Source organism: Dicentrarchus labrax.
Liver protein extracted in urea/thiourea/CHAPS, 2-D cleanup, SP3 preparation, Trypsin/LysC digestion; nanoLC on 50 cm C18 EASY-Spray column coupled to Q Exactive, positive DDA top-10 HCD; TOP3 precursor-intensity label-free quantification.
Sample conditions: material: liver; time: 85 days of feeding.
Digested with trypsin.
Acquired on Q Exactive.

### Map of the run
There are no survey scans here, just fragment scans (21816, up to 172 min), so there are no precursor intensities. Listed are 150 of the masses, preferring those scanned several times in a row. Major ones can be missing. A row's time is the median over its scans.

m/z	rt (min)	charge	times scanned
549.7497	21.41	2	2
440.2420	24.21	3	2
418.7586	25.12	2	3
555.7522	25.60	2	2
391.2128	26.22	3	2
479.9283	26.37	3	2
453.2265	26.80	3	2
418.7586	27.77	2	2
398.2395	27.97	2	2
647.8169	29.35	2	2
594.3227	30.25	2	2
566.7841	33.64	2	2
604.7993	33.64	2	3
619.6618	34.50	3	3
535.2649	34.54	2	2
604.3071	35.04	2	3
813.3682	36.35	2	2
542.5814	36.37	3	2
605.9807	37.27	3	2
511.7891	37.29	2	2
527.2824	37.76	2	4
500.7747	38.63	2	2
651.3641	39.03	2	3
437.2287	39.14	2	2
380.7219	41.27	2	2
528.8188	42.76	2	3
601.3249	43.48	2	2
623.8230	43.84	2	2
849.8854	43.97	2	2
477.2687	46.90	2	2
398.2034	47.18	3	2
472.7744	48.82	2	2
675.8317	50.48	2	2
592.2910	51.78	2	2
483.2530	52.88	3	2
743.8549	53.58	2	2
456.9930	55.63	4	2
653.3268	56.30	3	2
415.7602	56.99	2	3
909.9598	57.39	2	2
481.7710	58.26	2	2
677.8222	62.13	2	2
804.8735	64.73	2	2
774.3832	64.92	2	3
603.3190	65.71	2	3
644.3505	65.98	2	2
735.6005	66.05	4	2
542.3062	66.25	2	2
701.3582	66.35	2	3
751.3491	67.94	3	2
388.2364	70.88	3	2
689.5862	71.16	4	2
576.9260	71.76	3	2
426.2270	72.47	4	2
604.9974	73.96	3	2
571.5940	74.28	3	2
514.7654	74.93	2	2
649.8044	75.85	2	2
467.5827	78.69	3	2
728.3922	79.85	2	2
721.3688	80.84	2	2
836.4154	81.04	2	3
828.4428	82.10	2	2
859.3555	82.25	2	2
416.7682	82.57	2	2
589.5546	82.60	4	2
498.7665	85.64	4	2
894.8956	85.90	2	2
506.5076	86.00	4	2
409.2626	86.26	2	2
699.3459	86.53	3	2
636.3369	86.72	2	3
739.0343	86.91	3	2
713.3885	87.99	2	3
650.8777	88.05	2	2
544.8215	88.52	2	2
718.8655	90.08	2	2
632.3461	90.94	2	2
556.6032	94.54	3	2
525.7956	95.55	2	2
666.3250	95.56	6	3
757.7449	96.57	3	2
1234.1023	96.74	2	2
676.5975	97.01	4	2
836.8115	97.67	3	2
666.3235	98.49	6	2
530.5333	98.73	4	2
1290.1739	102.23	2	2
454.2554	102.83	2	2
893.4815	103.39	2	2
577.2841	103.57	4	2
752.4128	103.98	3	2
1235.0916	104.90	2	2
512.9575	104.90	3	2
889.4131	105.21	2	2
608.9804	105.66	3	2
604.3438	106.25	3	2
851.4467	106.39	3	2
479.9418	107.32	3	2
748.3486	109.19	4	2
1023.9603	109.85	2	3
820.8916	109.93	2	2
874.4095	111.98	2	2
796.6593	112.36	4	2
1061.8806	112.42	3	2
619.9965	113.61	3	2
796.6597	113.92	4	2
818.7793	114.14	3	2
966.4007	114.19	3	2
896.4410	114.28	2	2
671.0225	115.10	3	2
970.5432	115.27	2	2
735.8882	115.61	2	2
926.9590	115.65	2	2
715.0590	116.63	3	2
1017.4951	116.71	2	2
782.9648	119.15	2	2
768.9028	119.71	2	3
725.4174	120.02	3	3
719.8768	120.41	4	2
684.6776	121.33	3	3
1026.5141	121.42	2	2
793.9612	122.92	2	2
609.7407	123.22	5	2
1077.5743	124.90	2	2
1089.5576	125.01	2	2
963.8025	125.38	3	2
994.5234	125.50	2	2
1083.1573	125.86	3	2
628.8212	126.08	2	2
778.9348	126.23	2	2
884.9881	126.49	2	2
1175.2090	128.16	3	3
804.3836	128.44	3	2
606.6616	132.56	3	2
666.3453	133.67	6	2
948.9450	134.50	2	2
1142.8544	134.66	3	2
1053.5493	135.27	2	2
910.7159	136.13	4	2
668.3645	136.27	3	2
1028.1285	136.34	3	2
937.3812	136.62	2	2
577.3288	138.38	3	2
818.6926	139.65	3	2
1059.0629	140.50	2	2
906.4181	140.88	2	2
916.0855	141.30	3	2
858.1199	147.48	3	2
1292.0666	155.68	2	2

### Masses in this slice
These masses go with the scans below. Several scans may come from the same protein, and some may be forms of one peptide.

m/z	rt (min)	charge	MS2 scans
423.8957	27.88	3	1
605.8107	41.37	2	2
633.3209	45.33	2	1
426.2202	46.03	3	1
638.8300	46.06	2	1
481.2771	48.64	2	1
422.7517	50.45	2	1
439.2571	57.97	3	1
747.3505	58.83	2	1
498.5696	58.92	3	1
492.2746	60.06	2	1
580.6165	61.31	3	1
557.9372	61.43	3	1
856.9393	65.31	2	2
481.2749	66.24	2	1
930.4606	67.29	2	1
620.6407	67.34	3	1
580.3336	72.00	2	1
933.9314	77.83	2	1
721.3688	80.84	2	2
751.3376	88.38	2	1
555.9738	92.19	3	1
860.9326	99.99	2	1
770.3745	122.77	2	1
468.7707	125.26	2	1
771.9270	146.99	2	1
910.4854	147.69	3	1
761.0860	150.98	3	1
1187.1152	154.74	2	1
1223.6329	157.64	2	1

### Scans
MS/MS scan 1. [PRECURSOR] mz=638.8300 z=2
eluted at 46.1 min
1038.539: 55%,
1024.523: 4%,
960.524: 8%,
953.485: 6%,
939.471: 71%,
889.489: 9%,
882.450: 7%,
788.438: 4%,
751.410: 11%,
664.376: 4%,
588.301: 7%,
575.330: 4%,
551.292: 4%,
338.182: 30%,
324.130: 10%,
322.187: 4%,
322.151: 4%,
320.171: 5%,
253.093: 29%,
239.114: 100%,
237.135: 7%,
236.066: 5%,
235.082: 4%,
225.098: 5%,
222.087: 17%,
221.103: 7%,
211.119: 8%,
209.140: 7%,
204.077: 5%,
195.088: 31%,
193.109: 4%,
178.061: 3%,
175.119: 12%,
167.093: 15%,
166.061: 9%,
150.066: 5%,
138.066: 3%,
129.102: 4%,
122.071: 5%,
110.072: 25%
Annotation: 175.119 (y1+) | 322.187 (y2+) | 551.292 (y4+) | 664.376 (y5+) | 751.410 (y6+) | 882.450 (y7+) | 939.471 (y8+) | 1038.539 (y9+) | 588.301 (y10++) | 239.114 (b2+) | 338.182 (b3+) | 221.103 (b2-H2O+) | 320.171 (b3-H2O+) | 211.119 (a2+) | 209.140 (int. HV-CO) | 237.135 (int. HV) | 110.072 (H immonium)
Proposed peptide: THVGMSIQTFR (prob. 99%)

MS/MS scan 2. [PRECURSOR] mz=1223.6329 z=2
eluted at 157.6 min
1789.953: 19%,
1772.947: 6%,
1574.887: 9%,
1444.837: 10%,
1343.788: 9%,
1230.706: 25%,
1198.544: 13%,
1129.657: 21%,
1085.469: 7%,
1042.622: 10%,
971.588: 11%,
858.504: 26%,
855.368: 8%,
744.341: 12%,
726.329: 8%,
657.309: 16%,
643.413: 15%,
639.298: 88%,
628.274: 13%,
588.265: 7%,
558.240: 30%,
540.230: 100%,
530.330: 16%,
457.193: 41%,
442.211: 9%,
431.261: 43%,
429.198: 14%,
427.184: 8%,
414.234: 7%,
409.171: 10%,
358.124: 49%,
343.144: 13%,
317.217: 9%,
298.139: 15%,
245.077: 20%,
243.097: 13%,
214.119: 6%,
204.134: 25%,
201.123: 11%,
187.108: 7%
Annotation: 204.134 (y2+) | 317.217 (y3+) | 431.261 (y4+) | 530.330 (y5+) | 643.413 (y6+) | 858.504 (y8+) | 971.588 (y9+) | 1042.622 (y10+) | 1129.657 (y11+) | 1230.706 (y12+) | 1343.788 (y13+) | 1444.837 (y14+) | 1789.953 (y17+) | 243.097 (b2+) | 358.124 (b3+) | 457.193 (b4+) | 558.240 (b5+) | 657.309 (b6+) | 744.341 (b7+) | 187.108 (y2-NH3+) | 414.234 (y4-NH3+) | 540.230 (b5-H2O+) | 639.298 (b6-H2O+) | 726.329 (b7-H2O+) | 855.368 (b8-H2O+) | 1085.469 (b10-H2O+) | 1198.544 (b11-H2O+) | 429.198 (a4+) | 201.123 (int. VT) | 214.119 (int. VN) | 245.077 (int. ED)
Proposed peptide: [+42.0106]-AEDVTVSEETLTSALSQLVNLGK (prob. 99%)

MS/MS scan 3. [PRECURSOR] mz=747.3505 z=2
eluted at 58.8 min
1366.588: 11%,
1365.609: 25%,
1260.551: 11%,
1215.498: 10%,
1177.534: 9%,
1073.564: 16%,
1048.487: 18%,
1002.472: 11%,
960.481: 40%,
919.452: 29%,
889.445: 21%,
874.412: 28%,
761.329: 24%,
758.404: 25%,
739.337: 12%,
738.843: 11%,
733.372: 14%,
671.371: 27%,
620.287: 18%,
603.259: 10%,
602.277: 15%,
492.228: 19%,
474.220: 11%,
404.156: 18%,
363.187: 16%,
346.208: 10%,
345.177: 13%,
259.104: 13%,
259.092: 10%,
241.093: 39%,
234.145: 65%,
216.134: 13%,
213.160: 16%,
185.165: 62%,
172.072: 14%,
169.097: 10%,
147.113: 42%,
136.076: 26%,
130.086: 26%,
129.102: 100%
Annotation: 147.113 (y1+) | 234.145 (y2+) | 363.187 (y3+) | 492.228 (y4+) | 620.287 (y5+) | 733.372 (y6+) | 919.452 (y7+) | 1048.487 (y8+) | 1177.534 (y9+) | 1365.609 (y11+) | 761.329 (b6+) | 874.412 (b7+) | 1002.472 (b8+) | 1260.551 (b10+) | 129.102 (y1-H2O+) | 130.086 (y1-NH3+) | 216.134 (y2-H2O+) | 345.177 (y3-H2O+) | 474.220 (y4-H2O+) | 602.277 (y5-H2O+) | 603.259 (y5-NH3+) | 169.097 (b2-NH3+) | 738.843 (p-NH3++) | 259.092 (int. EE)
Proposed peptide: KGMEEWIQEESK (prob. 99%)
Looks chimeric with: NGSYIAMSPVEAQK [z=2] - 172.072 (b2+) | 259.104 (b3+) | 346.208 (y3+) | 671.371 (y6+) | 758.404 (y7+) | 889.445 (y8+) | 960.481 (y9+) | 1073.564 (y10+)

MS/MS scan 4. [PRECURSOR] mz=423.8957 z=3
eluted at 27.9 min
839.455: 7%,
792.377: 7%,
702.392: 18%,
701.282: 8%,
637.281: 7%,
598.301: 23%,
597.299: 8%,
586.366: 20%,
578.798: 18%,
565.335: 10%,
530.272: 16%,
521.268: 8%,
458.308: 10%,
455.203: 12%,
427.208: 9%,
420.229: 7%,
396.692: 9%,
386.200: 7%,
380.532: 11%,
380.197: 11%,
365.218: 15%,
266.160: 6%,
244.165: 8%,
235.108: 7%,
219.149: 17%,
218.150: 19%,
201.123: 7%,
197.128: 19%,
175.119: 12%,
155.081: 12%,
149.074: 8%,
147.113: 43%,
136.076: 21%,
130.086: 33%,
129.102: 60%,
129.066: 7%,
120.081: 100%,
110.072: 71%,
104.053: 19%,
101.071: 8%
Annotation: 147.113 (y1+) | 218.150 (y2+) | 365.218 (y3+) | 565.335 (y5+) | 702.392 (y6+) | 839.455 (y7+) | 420.229 (y7++) | 530.272 (y9++) | 578.798 (y10++) | 386.200 (y10+++) | 129.102 (y1-H2O+) | 130.086 (y1-NH3+) | 201.123 (y2-NH3+) | 521.268 (y9-H2O++) | 155.081 (int. PG) | 455.203 (int. PGYH) | 110.072 (H immonium) | 120.081 (F immonium) | 136.076 (Y immonium)
Proposed peptide: LPGYHHTVFAK (prob. 99%)

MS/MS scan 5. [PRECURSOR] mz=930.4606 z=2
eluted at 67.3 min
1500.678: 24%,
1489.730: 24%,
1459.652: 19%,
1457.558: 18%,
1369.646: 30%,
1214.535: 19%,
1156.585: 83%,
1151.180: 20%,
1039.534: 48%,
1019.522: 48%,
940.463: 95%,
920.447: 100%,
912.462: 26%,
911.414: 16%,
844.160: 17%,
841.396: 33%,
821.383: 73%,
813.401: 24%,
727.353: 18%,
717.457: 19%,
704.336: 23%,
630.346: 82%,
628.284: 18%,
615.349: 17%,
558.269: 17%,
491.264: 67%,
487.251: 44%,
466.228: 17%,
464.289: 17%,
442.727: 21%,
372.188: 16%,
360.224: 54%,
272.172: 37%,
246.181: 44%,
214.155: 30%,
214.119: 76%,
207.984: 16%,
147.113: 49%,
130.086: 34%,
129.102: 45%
Annotation: 147.113 (y1+) | 246.181 (y2+) | 360.224 (y3+) | 491.264 (y4+) | 821.383 (y7+) | 920.447 (y8+) | 1019.522 (y9+) | 1156.585 (y10+) | 214.119 (b3+) | 372.188 (b5+) | 704.336 (b8+) | 841.396 (b9+) | 940.463 (b10+) | 1039.534 (b11+) | 1369.646 (b14+) | 1500.678 (b15+) | 129.102 (y1-H2O+) | 130.086 (y1-NH3+) | 558.269 (b7-H2O+) | 813.401 (a9+) | 912.462 (a10+)
Proposed peptide: GGVASGFQHVVTNDMNVK (prob. 99%)

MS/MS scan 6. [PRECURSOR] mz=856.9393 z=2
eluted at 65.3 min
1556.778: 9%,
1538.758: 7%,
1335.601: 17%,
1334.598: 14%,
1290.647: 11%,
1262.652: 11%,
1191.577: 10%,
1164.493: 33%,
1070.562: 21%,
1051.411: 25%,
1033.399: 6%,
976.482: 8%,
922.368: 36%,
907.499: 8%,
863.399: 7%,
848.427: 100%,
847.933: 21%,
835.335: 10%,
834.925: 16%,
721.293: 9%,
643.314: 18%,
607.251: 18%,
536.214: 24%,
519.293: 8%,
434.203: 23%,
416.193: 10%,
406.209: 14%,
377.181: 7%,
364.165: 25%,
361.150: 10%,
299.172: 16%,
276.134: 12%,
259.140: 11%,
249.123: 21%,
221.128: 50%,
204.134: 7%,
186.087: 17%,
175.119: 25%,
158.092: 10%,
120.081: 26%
Annotation: 175.119 (y1+) | 907.499 (y9+) | 1070.562 (y10+) | 1556.778 (y15+) | 643.314 (b6+) | 863.399 (b8+) | 976.482 (b9+) | 1191.577 (b12+) | 1290.647 (b13+) | 1538.758 (b15+) | 158.092 (y1-NH3+) | 259.140 (y2-NH3+) | 406.209 (y3-NH3+) | 1262.652 (a13+) | 847.933 (p-H2O++) | 848.427 (p-NH3++) | 186.087 (int. AN) | 120.081 (F immonium)
Proposed peptide: RANATEYGLASGVFTR (prob. 99%)
Looks chimeric with: TFQGILESNNAGDC[+57.0215]GK [z=2] - 204.134 (y2+) | 249.123 (b2+) | 364.165 (y3+) | 377.181 (b3+) | 434.203 (b4+) | 536.214 (y5+) | 607.251 (y6+) | 721.293 (y7+) | 835.335 (y8+) | 922.368 (y9+) | 1051.411 (y10+) | 1164.493 (y11+) | 1334.598 (y13+)

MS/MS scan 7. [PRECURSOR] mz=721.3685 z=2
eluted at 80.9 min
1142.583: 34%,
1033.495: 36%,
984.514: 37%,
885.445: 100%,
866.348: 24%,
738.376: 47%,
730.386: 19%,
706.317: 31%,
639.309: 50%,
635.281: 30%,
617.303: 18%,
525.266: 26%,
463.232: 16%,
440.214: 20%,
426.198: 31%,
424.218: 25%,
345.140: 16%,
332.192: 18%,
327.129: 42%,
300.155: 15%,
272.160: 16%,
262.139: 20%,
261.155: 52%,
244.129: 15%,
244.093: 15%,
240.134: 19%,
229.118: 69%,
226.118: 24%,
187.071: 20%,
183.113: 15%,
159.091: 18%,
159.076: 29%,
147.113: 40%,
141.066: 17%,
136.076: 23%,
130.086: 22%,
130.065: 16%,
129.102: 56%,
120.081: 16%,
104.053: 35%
Annotation: 147.113 (y1+) | 261.155 (y2+) | 424.218 (y3+) | 525.266 (y4+) | 639.309 (y5+) | 738.376 (y6+) | 885.445 (y7+) | 984.514 (y8+) | 1142.583 (y10+) | 229.118 (b2+) | 300.155 (b3+) | 129.102 (y1-H2O+) | 130.086 (y1-NH3+) | 244.129 (y2-NH3+) | 440.214 (b5-H2O+) | 272.160 (a3+) | 141.066 (int. GT-H2O) | 159.076 (int. GT) | 187.071 (int. N[+0.9840]A) | 244.093 (int. N[+0.9840]AG) | 345.140 (int. N[+0.9840]AGT) | 120.081 (F immonium) | 136.076 (Y immonium)
Proposed peptide: LN[+0.9840]AGTVFVNTYNK (prob. 99%)

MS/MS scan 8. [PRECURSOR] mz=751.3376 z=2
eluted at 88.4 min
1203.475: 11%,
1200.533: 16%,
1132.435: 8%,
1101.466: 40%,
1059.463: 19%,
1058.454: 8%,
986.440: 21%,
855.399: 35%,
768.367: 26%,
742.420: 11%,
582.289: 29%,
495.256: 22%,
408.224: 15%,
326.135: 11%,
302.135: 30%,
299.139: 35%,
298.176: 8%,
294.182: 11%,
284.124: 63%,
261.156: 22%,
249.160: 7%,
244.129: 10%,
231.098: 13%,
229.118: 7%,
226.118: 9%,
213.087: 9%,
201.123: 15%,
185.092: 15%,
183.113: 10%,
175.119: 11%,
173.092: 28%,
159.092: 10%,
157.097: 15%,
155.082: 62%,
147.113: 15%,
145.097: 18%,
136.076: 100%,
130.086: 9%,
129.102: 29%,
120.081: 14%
Annotation: 147.113 (y1+) | 261.156 (y2+) | 408.224 (y3+) | 495.256 (y4+) | 582.289 (y5+) | 768.367 (y6+) | 855.399 (y7+) | 986.440 (y8+) | 1101.466 (y9+) | 1200.533 (y10+) | 173.092 (b2+) | 302.135 (b3+) | 129.102 (y1-H2O+) | 130.086 (y1-NH3+) | 244.129 (y2-NH3+) | 155.082 (b2-H2O+) | 284.124 (b3-H2O+) | 145.097 (a2+) | 201.123 (int. EV-CO) | 213.087 (int. TE-H2O) | 229.118 (int. EV) | 231.098 (int. TE) | 120.081 (F immonium) | 159.092 (W immonium)
Proposed peptide: ATEVDMSWSSFNK (prob. 99%)

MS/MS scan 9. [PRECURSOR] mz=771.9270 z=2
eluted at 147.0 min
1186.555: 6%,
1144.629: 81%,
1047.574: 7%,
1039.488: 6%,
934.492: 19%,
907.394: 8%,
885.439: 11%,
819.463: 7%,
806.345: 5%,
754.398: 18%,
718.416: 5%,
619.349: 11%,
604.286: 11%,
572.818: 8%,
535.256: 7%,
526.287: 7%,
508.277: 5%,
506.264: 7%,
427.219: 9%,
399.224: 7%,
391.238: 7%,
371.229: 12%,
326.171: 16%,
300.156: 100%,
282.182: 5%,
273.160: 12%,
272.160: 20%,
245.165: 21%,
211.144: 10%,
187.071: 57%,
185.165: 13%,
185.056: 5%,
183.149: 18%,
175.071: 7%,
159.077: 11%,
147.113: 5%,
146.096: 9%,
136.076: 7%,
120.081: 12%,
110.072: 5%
Annotation: 147.113 (y1+) | 391.238 (y3+) | 506.264 (y4+) | 619.349 (y5+) | 718.416 (y6+) | 819.463 (y7+) | 934.492 (y8+) | 1047.574 (y9+) | 1144.629 (y10+) | 572.818 (y10++) | 187.071 (b2+) | 300.156 (b3+) | 399.224 (b4+) | 159.077 (a2+) | 272.160 (a3+) | 371.229 (a4+) | 183.149 (int. PL-CO) | 211.144 (int. PL) | 326.171 (int. PLD) | 427.219 (int. PLDT) | 526.287 (int. PLDTV)
Proposed peptide: GELVPLDTVLDMIK (prob. 99%)

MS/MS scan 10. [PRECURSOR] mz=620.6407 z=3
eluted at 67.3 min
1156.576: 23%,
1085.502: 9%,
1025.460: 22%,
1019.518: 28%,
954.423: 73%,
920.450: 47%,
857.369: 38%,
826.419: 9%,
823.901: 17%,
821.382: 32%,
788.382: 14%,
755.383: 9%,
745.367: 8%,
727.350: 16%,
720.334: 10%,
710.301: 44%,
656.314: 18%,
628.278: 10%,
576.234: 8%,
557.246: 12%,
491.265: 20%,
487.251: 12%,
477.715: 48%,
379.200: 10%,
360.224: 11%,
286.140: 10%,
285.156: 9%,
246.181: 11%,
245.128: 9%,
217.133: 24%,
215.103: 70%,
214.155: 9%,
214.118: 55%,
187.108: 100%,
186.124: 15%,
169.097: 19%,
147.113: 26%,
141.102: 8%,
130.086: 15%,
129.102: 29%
The same neutral mass as scan 5, in a different charge state and at about the same time. Shared peaks include that scan's y1+, y2+, y3+, y4+, y7+, y8+, y9+ and y10+.
Annotation: 147.113 (y1+) | 246.181 (y2+) | 360.224 (y3+) | 491.265 (y4+) | 720.334 (y6+) | 821.382 (y7+) | 920.450 (y8+) | 1019.518 (y9+) | 1156.576 (y10+) | 788.382 (y14++) | 823.901 (y15++) | 214.118 (b3+) | 285.156 (b4+) | 129.102 (y1-H2O+) | 130.086 (y1-NH3+) | 186.124 (a3+)
Proposed peptide: GGVASGFQHVVTNDMNVK (prob. 99%)

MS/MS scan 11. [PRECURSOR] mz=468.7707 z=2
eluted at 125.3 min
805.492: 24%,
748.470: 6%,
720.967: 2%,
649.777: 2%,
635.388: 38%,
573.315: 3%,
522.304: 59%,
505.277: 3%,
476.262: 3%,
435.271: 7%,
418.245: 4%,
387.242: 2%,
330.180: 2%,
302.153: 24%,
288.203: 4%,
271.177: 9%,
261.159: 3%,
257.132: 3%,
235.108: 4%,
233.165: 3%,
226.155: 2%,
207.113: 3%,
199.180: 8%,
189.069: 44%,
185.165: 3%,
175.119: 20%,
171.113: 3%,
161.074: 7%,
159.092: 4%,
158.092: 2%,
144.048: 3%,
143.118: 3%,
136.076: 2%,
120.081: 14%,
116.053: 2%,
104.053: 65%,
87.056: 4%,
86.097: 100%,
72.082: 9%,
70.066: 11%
Annotation: 175.119 (y1+) | 288.203 (y2+) | 435.271 (y3+) | 522.304 (y4+) | 635.388 (y5+) | 748.470 (y6+) | 805.492 (y7+) | 189.069 (b2+) | 302.153 (b3+) | 158.092 (y1-NH3+) | 271.177 (y2-NH3+) | 418.245 (y3-NH3+) | 505.277 (y4-NH3+) | 161.074 (a2+) | 143.118 (int. GL-CO) | 171.113 (int. GL) | 207.113 (int. SF-CO) | 233.165 (int. FL-CO) | 235.108 (int. SF) | 261.159 (int. FL) | 86.097 (L/I immonium) | 104.053 (M immonium) | 120.081 (F immonium)
Proposed peptide: MGLLSFLR (prob. 98%)

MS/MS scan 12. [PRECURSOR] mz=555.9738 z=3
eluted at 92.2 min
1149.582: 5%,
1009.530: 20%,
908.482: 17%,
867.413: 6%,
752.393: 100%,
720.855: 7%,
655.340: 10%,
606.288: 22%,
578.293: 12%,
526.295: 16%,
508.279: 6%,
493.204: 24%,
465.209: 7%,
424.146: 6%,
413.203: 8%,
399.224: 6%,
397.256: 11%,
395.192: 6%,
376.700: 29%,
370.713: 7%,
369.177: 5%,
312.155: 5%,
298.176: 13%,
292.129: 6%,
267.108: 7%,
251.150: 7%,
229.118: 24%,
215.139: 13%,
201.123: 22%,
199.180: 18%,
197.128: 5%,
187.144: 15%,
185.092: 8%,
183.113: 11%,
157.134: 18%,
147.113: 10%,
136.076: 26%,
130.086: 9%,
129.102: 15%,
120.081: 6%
Annotation: no assignments
Proposed peptide: unassigned

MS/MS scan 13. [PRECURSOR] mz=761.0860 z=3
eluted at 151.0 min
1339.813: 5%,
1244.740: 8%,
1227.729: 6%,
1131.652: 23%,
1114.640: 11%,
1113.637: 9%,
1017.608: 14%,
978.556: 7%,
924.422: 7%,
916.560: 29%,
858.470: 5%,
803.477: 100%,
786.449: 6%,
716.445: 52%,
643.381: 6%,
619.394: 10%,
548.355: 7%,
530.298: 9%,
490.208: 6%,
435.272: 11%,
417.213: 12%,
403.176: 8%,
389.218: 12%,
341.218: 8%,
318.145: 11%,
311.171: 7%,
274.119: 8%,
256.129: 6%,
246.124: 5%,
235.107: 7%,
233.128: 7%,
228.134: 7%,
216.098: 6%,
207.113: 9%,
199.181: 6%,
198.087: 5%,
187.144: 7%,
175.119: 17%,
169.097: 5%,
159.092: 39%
Annotation: 175.119 (y1+) | 435.272 (y3+) | 548.355 (y4+) | 619.394 (y5+) | 716.445 (y6+) | 803.477 (y7+) | 916.560 (y8+) | 1017.608 (y9+) | 1131.652 (y10+) | 1244.740 (y11+) | 235.107 (b2+) | 924.422 (b8+) | 786.449 (y7-NH3+) | 1113.637 (y10-H2O+) | 1339.813 (y12-H2O+) | 403.176 (b3-H2O+) | 490.208 (b4-H2O+) | 207.113 (a2+) | 169.097 (int. PA) | 198.087 (int. NT-H2O) | 216.098 (int. NT) | 228.134 (int. LN) | 246.124 (int. SW-CO) | 256.129 (int. SPA) | 274.119 (int. SW) | 318.145 (int. PYG) | 341.218 (int. LLN) | 417.213 (int. PYGV) | 530.298 (int. PYGVL) | 643.381 (int. PYGVLL) | 159.092 (W immonium) | 1114.640 (y10-H2O+ isotope)
Proposed peptide: FSWSPYGVLLNTISPAIFLR (prob. 99%)

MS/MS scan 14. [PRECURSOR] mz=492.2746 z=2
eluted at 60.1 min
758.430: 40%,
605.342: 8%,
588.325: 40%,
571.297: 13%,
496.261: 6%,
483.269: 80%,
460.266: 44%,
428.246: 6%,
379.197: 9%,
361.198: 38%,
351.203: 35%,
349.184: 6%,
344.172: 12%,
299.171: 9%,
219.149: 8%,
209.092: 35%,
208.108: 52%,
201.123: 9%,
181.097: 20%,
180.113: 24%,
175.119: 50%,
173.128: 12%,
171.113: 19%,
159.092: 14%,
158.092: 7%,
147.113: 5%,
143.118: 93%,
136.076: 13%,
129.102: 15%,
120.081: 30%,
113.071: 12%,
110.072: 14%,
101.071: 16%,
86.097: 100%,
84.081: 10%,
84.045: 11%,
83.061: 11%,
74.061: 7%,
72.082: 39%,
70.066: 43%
Annotation: 175.119 (y1+) | 361.198 (y2+) | 460.266 (y3+) | 588.325 (y4+) | 758.430 (y6+) | 428.246 (y7++) | 158.092 (y1-NH3+) | 344.172 (y2-NH3+) | 571.297 (y4-NH3+) | 208.108 (b2-H2O+) | 209.092 (b2-NH3+) | 379.197 (b4-NH3+) | 605.342 (b6-H2O+) | 101.071 (a1+) | 483.269 (p-H2O++) | 143.118 (int. GL-CO) | 171.113 (int. GL) | 299.171 (int. GLQ) | 70.066 (P immonium) | 72.082 (V immonium) | 84.045 (Q-NH3 immonium) | 86.097 (L/I immonium) | 159.092 (W immonium)
Proposed peptide: QPGLQVWR (prob. 99%)

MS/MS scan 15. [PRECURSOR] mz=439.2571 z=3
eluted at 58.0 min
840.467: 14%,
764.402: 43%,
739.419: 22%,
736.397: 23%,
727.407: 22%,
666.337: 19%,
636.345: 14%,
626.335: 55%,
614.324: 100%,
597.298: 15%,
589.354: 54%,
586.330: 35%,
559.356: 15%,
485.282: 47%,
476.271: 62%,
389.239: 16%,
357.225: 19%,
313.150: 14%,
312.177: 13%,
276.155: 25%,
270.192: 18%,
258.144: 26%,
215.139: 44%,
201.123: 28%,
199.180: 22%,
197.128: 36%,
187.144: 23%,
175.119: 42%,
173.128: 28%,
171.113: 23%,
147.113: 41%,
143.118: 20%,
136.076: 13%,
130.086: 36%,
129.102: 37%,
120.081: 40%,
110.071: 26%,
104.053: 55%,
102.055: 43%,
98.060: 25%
Annotation: 147.113 (y1+) | 276.155 (y2+) | 389.239 (y3+) | 476.271 (y4+) | 589.354 (y5+) | 270.192 (b2+) | 357.225 (b3+) | 485.282 (b4+) | 614.324 (b5+) | 727.407 (b6+) | 129.102 (y1-H2O+) | 130.086 (y1-NH3+) | 258.144 (y2-H2O+) | 597.298 (b5-NH3+) | 586.330 (a5+) | 102.055 (E immonium)
Proposed peptide: RISQELLSLEK (prob. 99%)

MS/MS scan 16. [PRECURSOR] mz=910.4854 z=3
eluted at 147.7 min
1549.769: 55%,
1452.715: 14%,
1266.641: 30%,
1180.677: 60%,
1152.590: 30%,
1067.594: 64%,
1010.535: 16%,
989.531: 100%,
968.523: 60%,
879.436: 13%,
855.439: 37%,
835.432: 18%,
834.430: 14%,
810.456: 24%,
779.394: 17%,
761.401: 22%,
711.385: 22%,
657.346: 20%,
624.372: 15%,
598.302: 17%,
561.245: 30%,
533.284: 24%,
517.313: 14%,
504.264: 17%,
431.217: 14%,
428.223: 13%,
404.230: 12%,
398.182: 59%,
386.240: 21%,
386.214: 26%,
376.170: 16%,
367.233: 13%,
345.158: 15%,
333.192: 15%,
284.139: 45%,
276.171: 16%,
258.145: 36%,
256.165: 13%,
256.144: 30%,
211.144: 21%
Annotation: 333.192 (y2+) | 404.230 (y3+) | 517.313 (y4+) | 779.394 (y6+) | 989.531 (y8+) | 1152.590 (y9+) | 1266.641 (y10+) | 1452.715 (y11+) | 1549.769 (y12+) | 258.145 (b2+) | 624.372 (b6+) | 855.439 (b8+) | 428.223 (b8++) | 968.523 (b9+) | 1067.594 (b10+) | 1180.677 (b11+) | 211.144 (int. PI) | 256.144 (int. PW-CO) | 284.139 (int. PW) | 345.158 (int. C[+57.0215]AI) | 367.233 (int. PIGV) | 376.170 (int. LMM) | 398.182 (int. PWN) | 561.245 (int. PWNY) | 598.302 (int. PIGVC[+57.0215]A) | 657.346 (int. PLMMLA)
Proposed peptide: KEPIGVC[+57.0215]AIVIPWNYPLMMLAWK (prob. 99%)

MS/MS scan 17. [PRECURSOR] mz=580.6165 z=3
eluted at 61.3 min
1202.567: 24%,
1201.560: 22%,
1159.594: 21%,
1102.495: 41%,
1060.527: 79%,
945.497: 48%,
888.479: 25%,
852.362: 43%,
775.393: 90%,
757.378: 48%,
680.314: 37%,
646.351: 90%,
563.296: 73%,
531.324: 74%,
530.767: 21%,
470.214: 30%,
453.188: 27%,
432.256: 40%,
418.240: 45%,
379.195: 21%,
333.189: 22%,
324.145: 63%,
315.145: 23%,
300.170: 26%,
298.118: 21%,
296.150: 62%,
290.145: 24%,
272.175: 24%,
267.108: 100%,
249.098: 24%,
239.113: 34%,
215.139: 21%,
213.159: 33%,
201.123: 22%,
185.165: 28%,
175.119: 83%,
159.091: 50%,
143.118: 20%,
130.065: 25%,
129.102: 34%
Annotation: 175.119 (y1+) | 290.145 (y2+) | 418.240 (y3+) | 531.324 (y4+) | 646.351 (y5+) | 775.393 (y6+) | 888.479 (y7+) | 945.497 (y8+) | 1060.527 (y9+) | 530.767 (y9++) | 1159.594 (y10+) | 267.108 (b2+) | 453.188 (b3+) | 680.314 (b5+) | 852.362 (b7+) | 757.378 (y6-H2O+) | 379.195 (y6-H2O++) | 249.098 (b2-H2O+) | 239.113 (a2+) | 315.145 (int. WQ) | 159.091 (W immonium)
Proposed peptide: HEWQVN[+0.9840]GLEDLKDR (prob. 99%)

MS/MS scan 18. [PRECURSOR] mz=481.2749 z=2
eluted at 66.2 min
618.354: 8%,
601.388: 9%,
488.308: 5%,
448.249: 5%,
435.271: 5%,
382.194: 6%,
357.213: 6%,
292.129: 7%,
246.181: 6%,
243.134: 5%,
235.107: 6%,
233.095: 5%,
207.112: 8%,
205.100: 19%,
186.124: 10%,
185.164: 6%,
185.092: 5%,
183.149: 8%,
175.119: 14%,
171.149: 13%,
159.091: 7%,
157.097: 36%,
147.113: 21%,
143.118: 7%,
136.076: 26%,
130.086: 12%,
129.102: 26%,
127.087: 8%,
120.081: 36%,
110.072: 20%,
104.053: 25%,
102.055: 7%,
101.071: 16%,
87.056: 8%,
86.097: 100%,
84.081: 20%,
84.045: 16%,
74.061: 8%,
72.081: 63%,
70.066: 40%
Annotation: 147.113 (y1+) | 246.181 (y2+) | 488.308 (y4+) | 601.388 (y5+) | 233.095 (b2+) | 129.102 (y1-H2O+) | 130.086 (y1-NH3+) | 357.213 (y3-H2O+) | 74.061 (a1+) | 205.100 (a2+) | 243.134 (int. LE) | 72.081 (V immonium) | 84.045 (E-H2O immonium) | 84.081 (K-NH3 immonium) | 86.097 (L/I immonium) | 101.071 (Q immonium) | 102.055 (E immonium) | 104.053 (M immonium)
Proposed peptide: TMQLLEVK (prob. 99%)

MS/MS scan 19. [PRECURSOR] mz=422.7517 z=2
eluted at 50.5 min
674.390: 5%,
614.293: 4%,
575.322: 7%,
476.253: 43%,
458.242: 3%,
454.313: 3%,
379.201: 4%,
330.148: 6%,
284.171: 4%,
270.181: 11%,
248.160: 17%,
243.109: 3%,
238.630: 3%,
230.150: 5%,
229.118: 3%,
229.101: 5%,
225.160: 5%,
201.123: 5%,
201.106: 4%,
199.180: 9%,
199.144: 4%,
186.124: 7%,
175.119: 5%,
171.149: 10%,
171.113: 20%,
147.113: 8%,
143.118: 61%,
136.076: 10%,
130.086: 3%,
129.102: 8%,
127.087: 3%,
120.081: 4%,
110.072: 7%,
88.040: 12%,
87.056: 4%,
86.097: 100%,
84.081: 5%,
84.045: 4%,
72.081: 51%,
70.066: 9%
Annotation: 147.113 (y1+) | 248.160 (y2+) | 379.201 (y3+) | 476.253 (y4+) | 238.630 (y4++) | 575.322 (y5+) | 674.390 (y6+) | 171.113 (b2+) | 270.181 (b3+) | 129.102 (y1-H2O+) | 130.086 (y1-NH3+) | 230.150 (y2-H2O+) | 458.242 (y4-H2O+) | 143.118 (a2+) | 171.149 (int. VV-CO) | 199.144 (int. VV) | 201.106 (int. PM-CO) | 229.101 (int. PM) | 330.148 (int. PMT) | 70.066 (P immonium) | 72.081 (V immonium) | 84.081 (K-NH3 immonium) | 86.097 (L/I immonium)
Proposed peptide: GLVVPMTK (prob. 99%)

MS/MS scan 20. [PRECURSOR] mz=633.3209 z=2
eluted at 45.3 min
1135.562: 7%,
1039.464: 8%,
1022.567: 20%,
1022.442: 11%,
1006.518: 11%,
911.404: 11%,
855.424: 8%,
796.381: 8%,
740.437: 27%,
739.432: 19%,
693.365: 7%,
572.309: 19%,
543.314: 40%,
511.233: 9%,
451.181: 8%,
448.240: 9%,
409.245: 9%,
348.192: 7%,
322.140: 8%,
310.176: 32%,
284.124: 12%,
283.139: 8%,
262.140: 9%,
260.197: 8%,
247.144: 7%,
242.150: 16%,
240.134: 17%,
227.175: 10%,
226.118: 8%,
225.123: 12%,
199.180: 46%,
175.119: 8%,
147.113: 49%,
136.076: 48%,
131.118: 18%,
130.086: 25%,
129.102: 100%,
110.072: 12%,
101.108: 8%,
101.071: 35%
Annotation: 147.113 (y1+) | 262.140 (y2+) | 448.240 (y4+) | 796.381 (y7+) | 911.404 (y8+) | 1039.464 (y9+) | 227.175 (b2+) | 129.102 (y1-H2O+) | 130.086 (y1-NH3+) | 1022.442 (y9-NH3+) | 511.233 (y9-H2O++) | 199.180 (a2+) | 101.071 (Q immonium) | 101.108 (K immonium) | 136.076 (Y immonium)
Proposed peptide: LLQDANYSVDK (prob. 99%)
Looks chimeric with: KESYAIYVYK [z=2] - 310.176 (y2+) | 409.245 (y3+) | 572.309 (y4+) | 855.424 (b7+) | 1006.518 (y8+) | 1135.562 (y9+)

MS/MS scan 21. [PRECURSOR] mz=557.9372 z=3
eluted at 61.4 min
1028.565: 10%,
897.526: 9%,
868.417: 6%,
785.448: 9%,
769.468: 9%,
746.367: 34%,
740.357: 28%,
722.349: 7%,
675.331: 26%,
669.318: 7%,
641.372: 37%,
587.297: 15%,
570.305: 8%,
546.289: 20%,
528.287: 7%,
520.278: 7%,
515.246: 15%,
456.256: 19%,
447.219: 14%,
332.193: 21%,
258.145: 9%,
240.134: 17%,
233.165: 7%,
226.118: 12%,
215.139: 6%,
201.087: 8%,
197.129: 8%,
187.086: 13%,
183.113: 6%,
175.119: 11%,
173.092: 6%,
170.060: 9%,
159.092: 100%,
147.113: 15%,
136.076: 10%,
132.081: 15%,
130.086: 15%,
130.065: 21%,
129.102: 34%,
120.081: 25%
Annotation: 147.113 (y1+) | 332.193 (y3+) | 447.219 (y4+) | 546.289 (y5+) | 675.331 (y6+) | 746.367 (y7+) | 515.246 (b5+) | 669.318 (b7+) | 740.357 (b8+) | 129.102 (y1-H2O+) | 130.086 (y1-NH3+) | 258.145 (y2-NH3+) | 722.349 (b8-H2O+) | 173.092 (int. AE-CO) | 197.129 (int. VP) | 201.087 (int. AE) | 226.118 (int. PGA) | 159.092 (W immonium)
Proposed peptide: GN[+0.9840]DKVPGAWAEVDGQK (prob. 95%)

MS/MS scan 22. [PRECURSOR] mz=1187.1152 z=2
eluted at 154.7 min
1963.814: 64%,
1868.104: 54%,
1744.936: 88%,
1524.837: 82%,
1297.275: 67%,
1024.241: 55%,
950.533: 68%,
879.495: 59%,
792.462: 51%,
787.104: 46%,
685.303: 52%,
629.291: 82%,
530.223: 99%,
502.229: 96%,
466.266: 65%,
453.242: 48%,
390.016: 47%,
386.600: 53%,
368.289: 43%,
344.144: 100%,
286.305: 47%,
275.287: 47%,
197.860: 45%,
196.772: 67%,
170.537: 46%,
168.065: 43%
Annotation: 466.266 (y4+) | 792.462 (y8+) | 879.495 (y9+) | 950.533 (y10+) | 1524.837 (y16+) | 1744.936 (y18+) | 344.144 (b3+) | 530.223 (b4+) | 629.291 (b5+) | 502.229 (a4+)
Proposed peptide: [+42.0106]-SVDWVGYGYAALVASGGVIGYVK (prob. 90%)

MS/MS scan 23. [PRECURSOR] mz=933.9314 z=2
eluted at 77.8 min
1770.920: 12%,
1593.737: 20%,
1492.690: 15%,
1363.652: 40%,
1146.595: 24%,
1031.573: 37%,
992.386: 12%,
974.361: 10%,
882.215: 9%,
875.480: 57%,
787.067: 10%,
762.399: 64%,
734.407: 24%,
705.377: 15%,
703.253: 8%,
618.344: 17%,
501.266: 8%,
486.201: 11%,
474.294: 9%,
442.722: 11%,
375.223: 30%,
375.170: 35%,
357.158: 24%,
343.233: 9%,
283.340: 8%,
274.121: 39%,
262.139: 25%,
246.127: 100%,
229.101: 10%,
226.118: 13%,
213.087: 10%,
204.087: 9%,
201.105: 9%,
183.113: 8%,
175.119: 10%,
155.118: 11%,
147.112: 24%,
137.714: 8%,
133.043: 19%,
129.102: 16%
Annotation: 175.119 (y1+) | 1363.652 (y11+) | 1492.690 (y12+) | 1593.737 (y13+) | 274.121 (b2+) | 375.170 (b3+) | 357.158 (b3-H2O+) | 486.201 (b4-H2O+) | 133.043 (a1+) | 246.127 (a2+)
Proposed peptide: C[+57.0215]LTENTELC[+57.0215]ELLTDR (prob. 80%) or another sequence or form (prob. 20%)

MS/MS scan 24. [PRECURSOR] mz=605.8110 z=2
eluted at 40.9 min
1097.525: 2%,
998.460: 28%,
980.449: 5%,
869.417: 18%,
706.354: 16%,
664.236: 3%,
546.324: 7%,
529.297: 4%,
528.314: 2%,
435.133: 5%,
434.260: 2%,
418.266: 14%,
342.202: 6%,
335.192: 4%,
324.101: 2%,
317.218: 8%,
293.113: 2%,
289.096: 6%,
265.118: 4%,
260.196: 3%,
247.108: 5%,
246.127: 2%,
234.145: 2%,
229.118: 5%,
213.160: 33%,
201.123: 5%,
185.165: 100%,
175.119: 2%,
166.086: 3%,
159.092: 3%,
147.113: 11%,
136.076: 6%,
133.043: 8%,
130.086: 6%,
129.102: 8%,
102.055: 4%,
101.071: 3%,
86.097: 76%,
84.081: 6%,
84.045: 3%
Annotation: 147.113 (y1+) | 260.196 (y2+) | 317.218 (y3+) | 418.266 (y4+) | 546.324 (y5+) | 706.354 (y6+) | 869.417 (y7+) | 998.460 (y8+) | 1097.525 (y9+) | 213.160 (b2+) | 342.202 (b3+) | 129.102 (y1-H2O+) | 130.086 (y1-NH3+) | 528.314 (y5-H2O+) | 529.297 (y5-NH3+) | 980.449 (y8-H2O+) | 185.165 (a2+) | 201.123 (int. VE-CO) | 229.118 (int. VE) | 265.118 (int. EY-CO) | 289.096 (int. C[+57.0215]Q) | 293.113 (int. EY) | 324.101 (int. YC[+57.0215]) | 84.045 (E-H2O immonium) | 84.081 (K-NH3 immonium) | 86.097 (L/I immonium) | 101.071 (Q immonium) | 102.055 (E immonium) | 133.043 (C(cam) immonium) | 136.076 (Y immonium)
Proposed peptide: LVEYC[+57.0215]QTGIK (prob. 99%)

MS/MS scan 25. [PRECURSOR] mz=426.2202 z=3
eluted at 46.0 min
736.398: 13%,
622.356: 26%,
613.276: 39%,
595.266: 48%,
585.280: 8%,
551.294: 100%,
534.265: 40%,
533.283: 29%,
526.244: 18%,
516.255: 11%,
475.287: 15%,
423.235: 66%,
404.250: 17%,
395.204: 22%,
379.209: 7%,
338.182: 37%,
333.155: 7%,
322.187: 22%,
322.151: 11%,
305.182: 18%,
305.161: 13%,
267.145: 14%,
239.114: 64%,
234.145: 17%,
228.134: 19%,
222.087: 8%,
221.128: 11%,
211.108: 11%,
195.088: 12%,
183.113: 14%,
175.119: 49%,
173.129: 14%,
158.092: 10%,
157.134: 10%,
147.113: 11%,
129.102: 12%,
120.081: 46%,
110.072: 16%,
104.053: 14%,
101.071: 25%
The same neutral mass as scan 1, in a different charge state and at about the same time. Shared peaks include scan 1's b2+, b3+, y1+, y2+ and y4+.
Annotation: 175.119 (y1+) | 322.187 (y2+) | 423.235 (y3+) | 551.294 (y4+) | 239.114 (b2+) | 338.182 (b3+) | 395.204 (b4+) | 526.244 (b5+) | 613.276 (b6+) | 158.092 (y1-NH3+) | 305.161 (y2-NH3+) | 533.283 (y4-H2O+) | 534.265 (y4-NH3+) | 267.145 (y4-H2O++) | 595.266 (b6-H2O+) | 585.280 (a6+) | 101.071 (Q immonium) | 104.053 (M immonium) | 110.072 (H immonium) | 120.081 (F immonium)
Proposed peptide: THVGMSIQTFR (prob. 99%)
Looks chimeric with: LNFAVASK [z=2] - 147.113 (y1+) | 228.134 (b2+) | 234.145 (y2+) | 305.182 (y3+) | 404.250 (y4+) | 475.287 (y5+) | 622.356 (y6+) | 736.398 (y7+)

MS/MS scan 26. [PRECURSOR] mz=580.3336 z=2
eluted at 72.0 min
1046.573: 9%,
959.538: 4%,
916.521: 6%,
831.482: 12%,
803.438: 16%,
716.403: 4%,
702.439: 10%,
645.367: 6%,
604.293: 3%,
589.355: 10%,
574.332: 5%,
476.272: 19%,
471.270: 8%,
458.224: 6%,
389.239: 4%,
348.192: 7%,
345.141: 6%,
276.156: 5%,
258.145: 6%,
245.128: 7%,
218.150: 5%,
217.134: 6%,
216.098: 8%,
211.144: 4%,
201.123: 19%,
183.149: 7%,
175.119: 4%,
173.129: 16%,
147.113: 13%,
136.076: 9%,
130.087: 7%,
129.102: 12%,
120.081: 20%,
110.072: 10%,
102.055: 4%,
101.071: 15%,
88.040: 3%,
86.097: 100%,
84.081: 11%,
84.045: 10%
Compared with scan 15, the neutral mass is about 156.10 Da lighter. Shared peaks include that scan's y1+, y2+, y3+, y4+ and y5+. Moved by the same mass: scan 15's b3+ to 201.123 (b2+ here), b5+ to 458.224 (b4+ here).
Annotation: 147.113 (y1+) | 276.156 (y2+) | 389.239 (y3+) | 476.272 (y4+) | 589.355 (y5+) | 702.439 (y6+) | 831.482 (y7+) | 959.538 (y8+) | 1046.573 (y9+) | 201.123 (b2+) | 458.224 (b4+) | 129.102 (y1-H2O+) | 130.087 (y1-NH3+) | 258.145 (y2-H2O+) | 471.270 (y8-H2O++) | 173.129 (a2+) | 216.098 (int. SQ) | 345.141 (int. SQE) | 84.045 (E-H2O immonium) | 84.081 (K-NH3 immonium) | 86.097 (L/I immonium) | 101.071 (Q immonium) | 102.055 (E immonium)
Proposed peptide: ISQELLSLEK (prob. 99%)

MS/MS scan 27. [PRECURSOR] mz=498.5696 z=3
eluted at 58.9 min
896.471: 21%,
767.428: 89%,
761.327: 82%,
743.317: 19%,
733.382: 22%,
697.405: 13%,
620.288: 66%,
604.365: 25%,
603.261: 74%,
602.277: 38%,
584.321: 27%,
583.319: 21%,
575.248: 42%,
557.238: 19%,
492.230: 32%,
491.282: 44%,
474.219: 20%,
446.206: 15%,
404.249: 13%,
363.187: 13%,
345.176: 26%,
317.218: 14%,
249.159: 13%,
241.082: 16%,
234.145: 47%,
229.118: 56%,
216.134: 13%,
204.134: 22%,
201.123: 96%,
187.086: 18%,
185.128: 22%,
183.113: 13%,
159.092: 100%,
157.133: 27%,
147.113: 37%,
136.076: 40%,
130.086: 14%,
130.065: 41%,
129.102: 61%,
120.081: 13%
The same neutral mass as scan 3, in a different charge state and at about the same time. Recurring here: scan 3's b6+, y1+, y2+, y3+, y4+ and y5+.
Annotation: 147.113 (y1+) | 234.145 (y2+) | 363.187 (y3+) | 492.230 (y4+) | 620.288 (y5+) | 446.206 (b4+) | 575.248 (b5+) | 761.327 (b6+) | 129.102 (y1-H2O+) | 130.086 (y1-NH3+) | 216.134 (y2-H2O+) | 345.176 (y3-H2O+) | 474.219 (y4-H2O+) | 602.277 (y5-H2O+) | 603.261 (y5-NH3+) | 557.238 (b5-H2O+) | 743.317 (b6-H2O+) | 159.092 (W immonium)
Proposed peptide: KGMEEWIQEESK (prob. 99%)
Looks chimeric with: VEYLSSLGK [z=2] - 204.134 (y2+) | 229.118 (b2+) | 317.218 (y3+) | 404.249 (y4+) | 491.282 (y5+) | 604.365 (y6+) | 767.428 (y7+) | 896.471 (y8+)

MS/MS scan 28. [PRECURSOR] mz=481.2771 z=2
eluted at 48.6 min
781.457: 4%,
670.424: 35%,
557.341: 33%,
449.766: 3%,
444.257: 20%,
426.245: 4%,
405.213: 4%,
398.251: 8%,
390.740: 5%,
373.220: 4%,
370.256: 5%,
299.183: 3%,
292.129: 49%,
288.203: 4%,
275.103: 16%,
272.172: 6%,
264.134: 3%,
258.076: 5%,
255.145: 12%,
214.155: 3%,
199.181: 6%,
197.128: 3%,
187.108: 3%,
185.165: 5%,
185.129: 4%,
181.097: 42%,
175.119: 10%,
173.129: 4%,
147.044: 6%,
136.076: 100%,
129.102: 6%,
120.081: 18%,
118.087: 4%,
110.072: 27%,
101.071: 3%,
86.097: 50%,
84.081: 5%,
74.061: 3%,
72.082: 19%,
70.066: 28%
Annotation: 175.119 (y1+) | 272.172 (y2+) | 373.220 (y3+) | 444.257 (y4+) | 557.341 (y5+) | 670.424 (y6+) | 292.129 (b2+) | 405.213 (b3+) | 255.145 (y2-NH3+) | 426.245 (y4-H2O+) | 781.457 (y7-NH3+) | 390.740 (y7-H2O++) | 275.103 (b2-NH3+) | 264.134 (a2+) | 185.129 (int. IA) | 70.066 (P immonium) | 74.061 (T immonium) | 86.097 (L/I immonium) | 101.071 (Q immonium) | 136.076 (Y immonium)
Proposed peptide: YQIIATPR (prob. 99%)

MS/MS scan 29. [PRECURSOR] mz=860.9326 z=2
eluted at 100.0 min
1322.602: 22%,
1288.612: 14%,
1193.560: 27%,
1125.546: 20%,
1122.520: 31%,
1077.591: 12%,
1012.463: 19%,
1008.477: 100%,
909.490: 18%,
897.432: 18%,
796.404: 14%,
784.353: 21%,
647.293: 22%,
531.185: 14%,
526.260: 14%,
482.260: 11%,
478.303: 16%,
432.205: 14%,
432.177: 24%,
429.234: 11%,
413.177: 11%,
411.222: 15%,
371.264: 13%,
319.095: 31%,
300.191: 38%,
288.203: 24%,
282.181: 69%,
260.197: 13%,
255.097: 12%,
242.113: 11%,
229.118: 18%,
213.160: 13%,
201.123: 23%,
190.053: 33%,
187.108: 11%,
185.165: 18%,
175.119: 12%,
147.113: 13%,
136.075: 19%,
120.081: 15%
Annotation: 147.113 (y1+) | 260.197 (y2+) | 478.303 (y4+) | 1008.477 (y9+) | 1122.520 (y10+) | 1193.560 (y11+) | 1322.602 (y12+) | 187.108 (b2+) | 300.191 (b3+) | 282.181 (b3-H2O+) | 185.165 (int. LV-CO) | 201.123 (int. SL) | 213.160 (int. LV) | 229.118 (int. VE) | 429.234 (int. SLVE) | 531.185 (int. PSC[+57.0215]AD) | 120.081 (F immonium)
Proposed peptide: VSLVEANPSC[+57.0215]ADAFLK (prob. 99%)

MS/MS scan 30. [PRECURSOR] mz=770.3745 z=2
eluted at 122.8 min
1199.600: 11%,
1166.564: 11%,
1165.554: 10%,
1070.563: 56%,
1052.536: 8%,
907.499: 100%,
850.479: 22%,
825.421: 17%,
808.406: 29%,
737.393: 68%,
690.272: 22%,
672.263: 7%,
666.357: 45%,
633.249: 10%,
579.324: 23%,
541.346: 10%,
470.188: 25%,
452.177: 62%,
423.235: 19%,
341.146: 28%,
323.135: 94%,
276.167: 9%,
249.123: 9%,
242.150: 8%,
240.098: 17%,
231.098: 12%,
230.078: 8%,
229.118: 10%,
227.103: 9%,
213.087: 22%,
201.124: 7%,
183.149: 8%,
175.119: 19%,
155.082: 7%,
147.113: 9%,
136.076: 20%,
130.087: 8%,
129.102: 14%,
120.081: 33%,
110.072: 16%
Relative to scan 6, the neutral mass is about 173.13 Da lighter. Recurring here: scan 6's y1+, y9+ and y10+. Moved by the same mass: that scan's b6+ to 470.188 (b5+ here), b8+ to 690.272 (b7+ here).
Annotation: 175.119 (y1+) | 276.167 (y2+) | 423.235 (y3+) | 579.324 (y5+) | 666.357 (y6+) | 737.393 (y7+) | 850.479 (y8+) | 907.499 (y9+) | 1070.563 (y10+) | 1199.600 (y11+) | 240.098 (b3+) | 341.146 (b4+) | 470.188 (b5+) | 633.249 (b6+) | 690.272 (b7+) | 323.135 (b4-H2O+) | 452.177 (b5-H2O+) | 672.263 (b7-H2O+) | 213.087 (int. TE-H2O) | 231.098 (int. TE) | 242.150 (int. GLA) | 249.123 (int. FT) | 120.081 (F immonium) | 136.076 (Y immonium)
Proposed peptide: AN[-17.0265]ATEYGLASGVFTR (prob. 70%) or another sequence or form (prob. 30%)

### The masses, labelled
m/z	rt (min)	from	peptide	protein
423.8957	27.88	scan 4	LPGYHHTVFAK	Cytochrome P450 2G1 (A0A8C4ENN1)
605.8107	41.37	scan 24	LVEYC[+57.0215]QTGIK	aldh1l1
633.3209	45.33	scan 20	LLQDANYSVDK	clpxb
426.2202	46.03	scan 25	THVGMSIQTFR	aldh1l1
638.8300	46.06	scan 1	THVGMSIQTFR	aldh1l1
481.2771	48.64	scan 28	YQIIATPR	Cytochrome P450 2G1 (A0A8C4ENN1)
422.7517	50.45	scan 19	GLVVPMTK	aass
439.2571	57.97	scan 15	RISQELLSLEK	Peroxiredoxin-like 2A (E6ZHX8)
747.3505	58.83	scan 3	KGMEEWIQEESK	Cytochrome P450 2G1 (A0A8C4ENN1)
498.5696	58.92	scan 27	KGMEEWIQEESK	Cytochrome P450 2G1 (A0A8C4ENN1)
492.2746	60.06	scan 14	QPGLQVWR	Macrophage-capping protein (A0A8C4ELK4)
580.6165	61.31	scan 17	HEWQVN[+0.9840]GLEDLKDR	cfl1
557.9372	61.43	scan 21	GN[+0.9840]DKVPGAWAEVDGQK	aldh1l1
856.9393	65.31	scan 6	RANATEYGLASGVFTR	aldh1l1
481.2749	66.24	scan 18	TMQLLEVK	farsb
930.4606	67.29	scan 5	GGVASGFQHVVTNDMNVK	Macrophage-capping protein (A0A8C4ELK4)
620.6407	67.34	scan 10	GGVASGFQHVVTNDMNVK	Macrophage-capping protein (A0A8C4ELK4)
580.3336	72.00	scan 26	ISQELLSLEK	Peroxiredoxin-like 2A (E6ZHX8)
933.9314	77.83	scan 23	C[+57.0215]LTENTELC[+57.0215]ELLTDR (uncertain)	FHF complex subunit HOOK-interacting protein C-terminal domain-containing protein (A0A8C4IC25), if the peptide is right
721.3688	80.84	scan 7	LN[+0.9840]AGTVFVNTYNK	aldh1l1
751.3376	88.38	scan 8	ATEVDMSWSSFNK	Macrophage-capping protein (A0A8C4ELK4)
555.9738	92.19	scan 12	unknown	-
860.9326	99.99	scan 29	VSLVEANPSC[+57.0215]ADAFLK	Complement C4B (Chido/Rodgers blood group) (A0A8C4ES51)
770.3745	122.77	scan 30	AN[-17.0265]ATEYGLASGVFTR (uncertain)	aldh1l1, if the peptide is right
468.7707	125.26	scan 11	MGLLSFLR	Peroxiredoxin-like 2A (E6ZHX8)
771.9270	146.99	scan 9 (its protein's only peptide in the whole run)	GELVPLDTVLDMIK	AK1 (rests on one peptide)
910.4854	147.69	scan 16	KEPIGVC[+57.0215]AIVIPWNYPLMMLAWK	aldh1l1
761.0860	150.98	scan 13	FSWSPYGVLLNTISPAIFLR	aass
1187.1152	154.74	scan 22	[+42.0106]-SVDWVGYGYAALVASGGVIGYVK	tmem14ca
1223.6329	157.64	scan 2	[+42.0106]-AEDVTVSEETLTSALSQLVNLGK	Uncharacterized protein (A0A8P4GRV6)

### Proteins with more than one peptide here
- Scans 1, 6, 7, 16, 21, 24 and 25: 6 peptides of 10-formyltetrahydrofolate dehydrogenase (aldh1l1, A0A8P4KKV0). These scans cover residues 226-241, 520-530, 560-582, 757-766, 825-840 and 852-864 of its 901 residues. Scan 30 may belong here too.
- Scans 3, 4, 27 and 28: 3 peptides of Cytochrome P450 2G1 (LOC127363091, A0A8C4ENN1). These scans cover residues 138-149, 228-238 and 485-492 of its 492 residues.
- Scans 5, 8, 10 and 14: 3 peptides of Macrophage-capping protein (A0A8C4ELK4). These scans cover residues 13-20, 114-131 and 144-156 of its 727 residues.
- Scans 11, 15 and 26: 3 peptides of Peroxiredoxin-like 2A (DLA_Ib05040, E6ZHX8). These scans cover residues 141-148 and 211-221 of its 222 residues.
- Scans 13 and 19: 2 peptides of Alpha-aminoadipic semialdehyde synthase, mitochondrial (aass, A0A8C4FA07). These scans cover residues 664-683 and 908-915 of its 940 residues.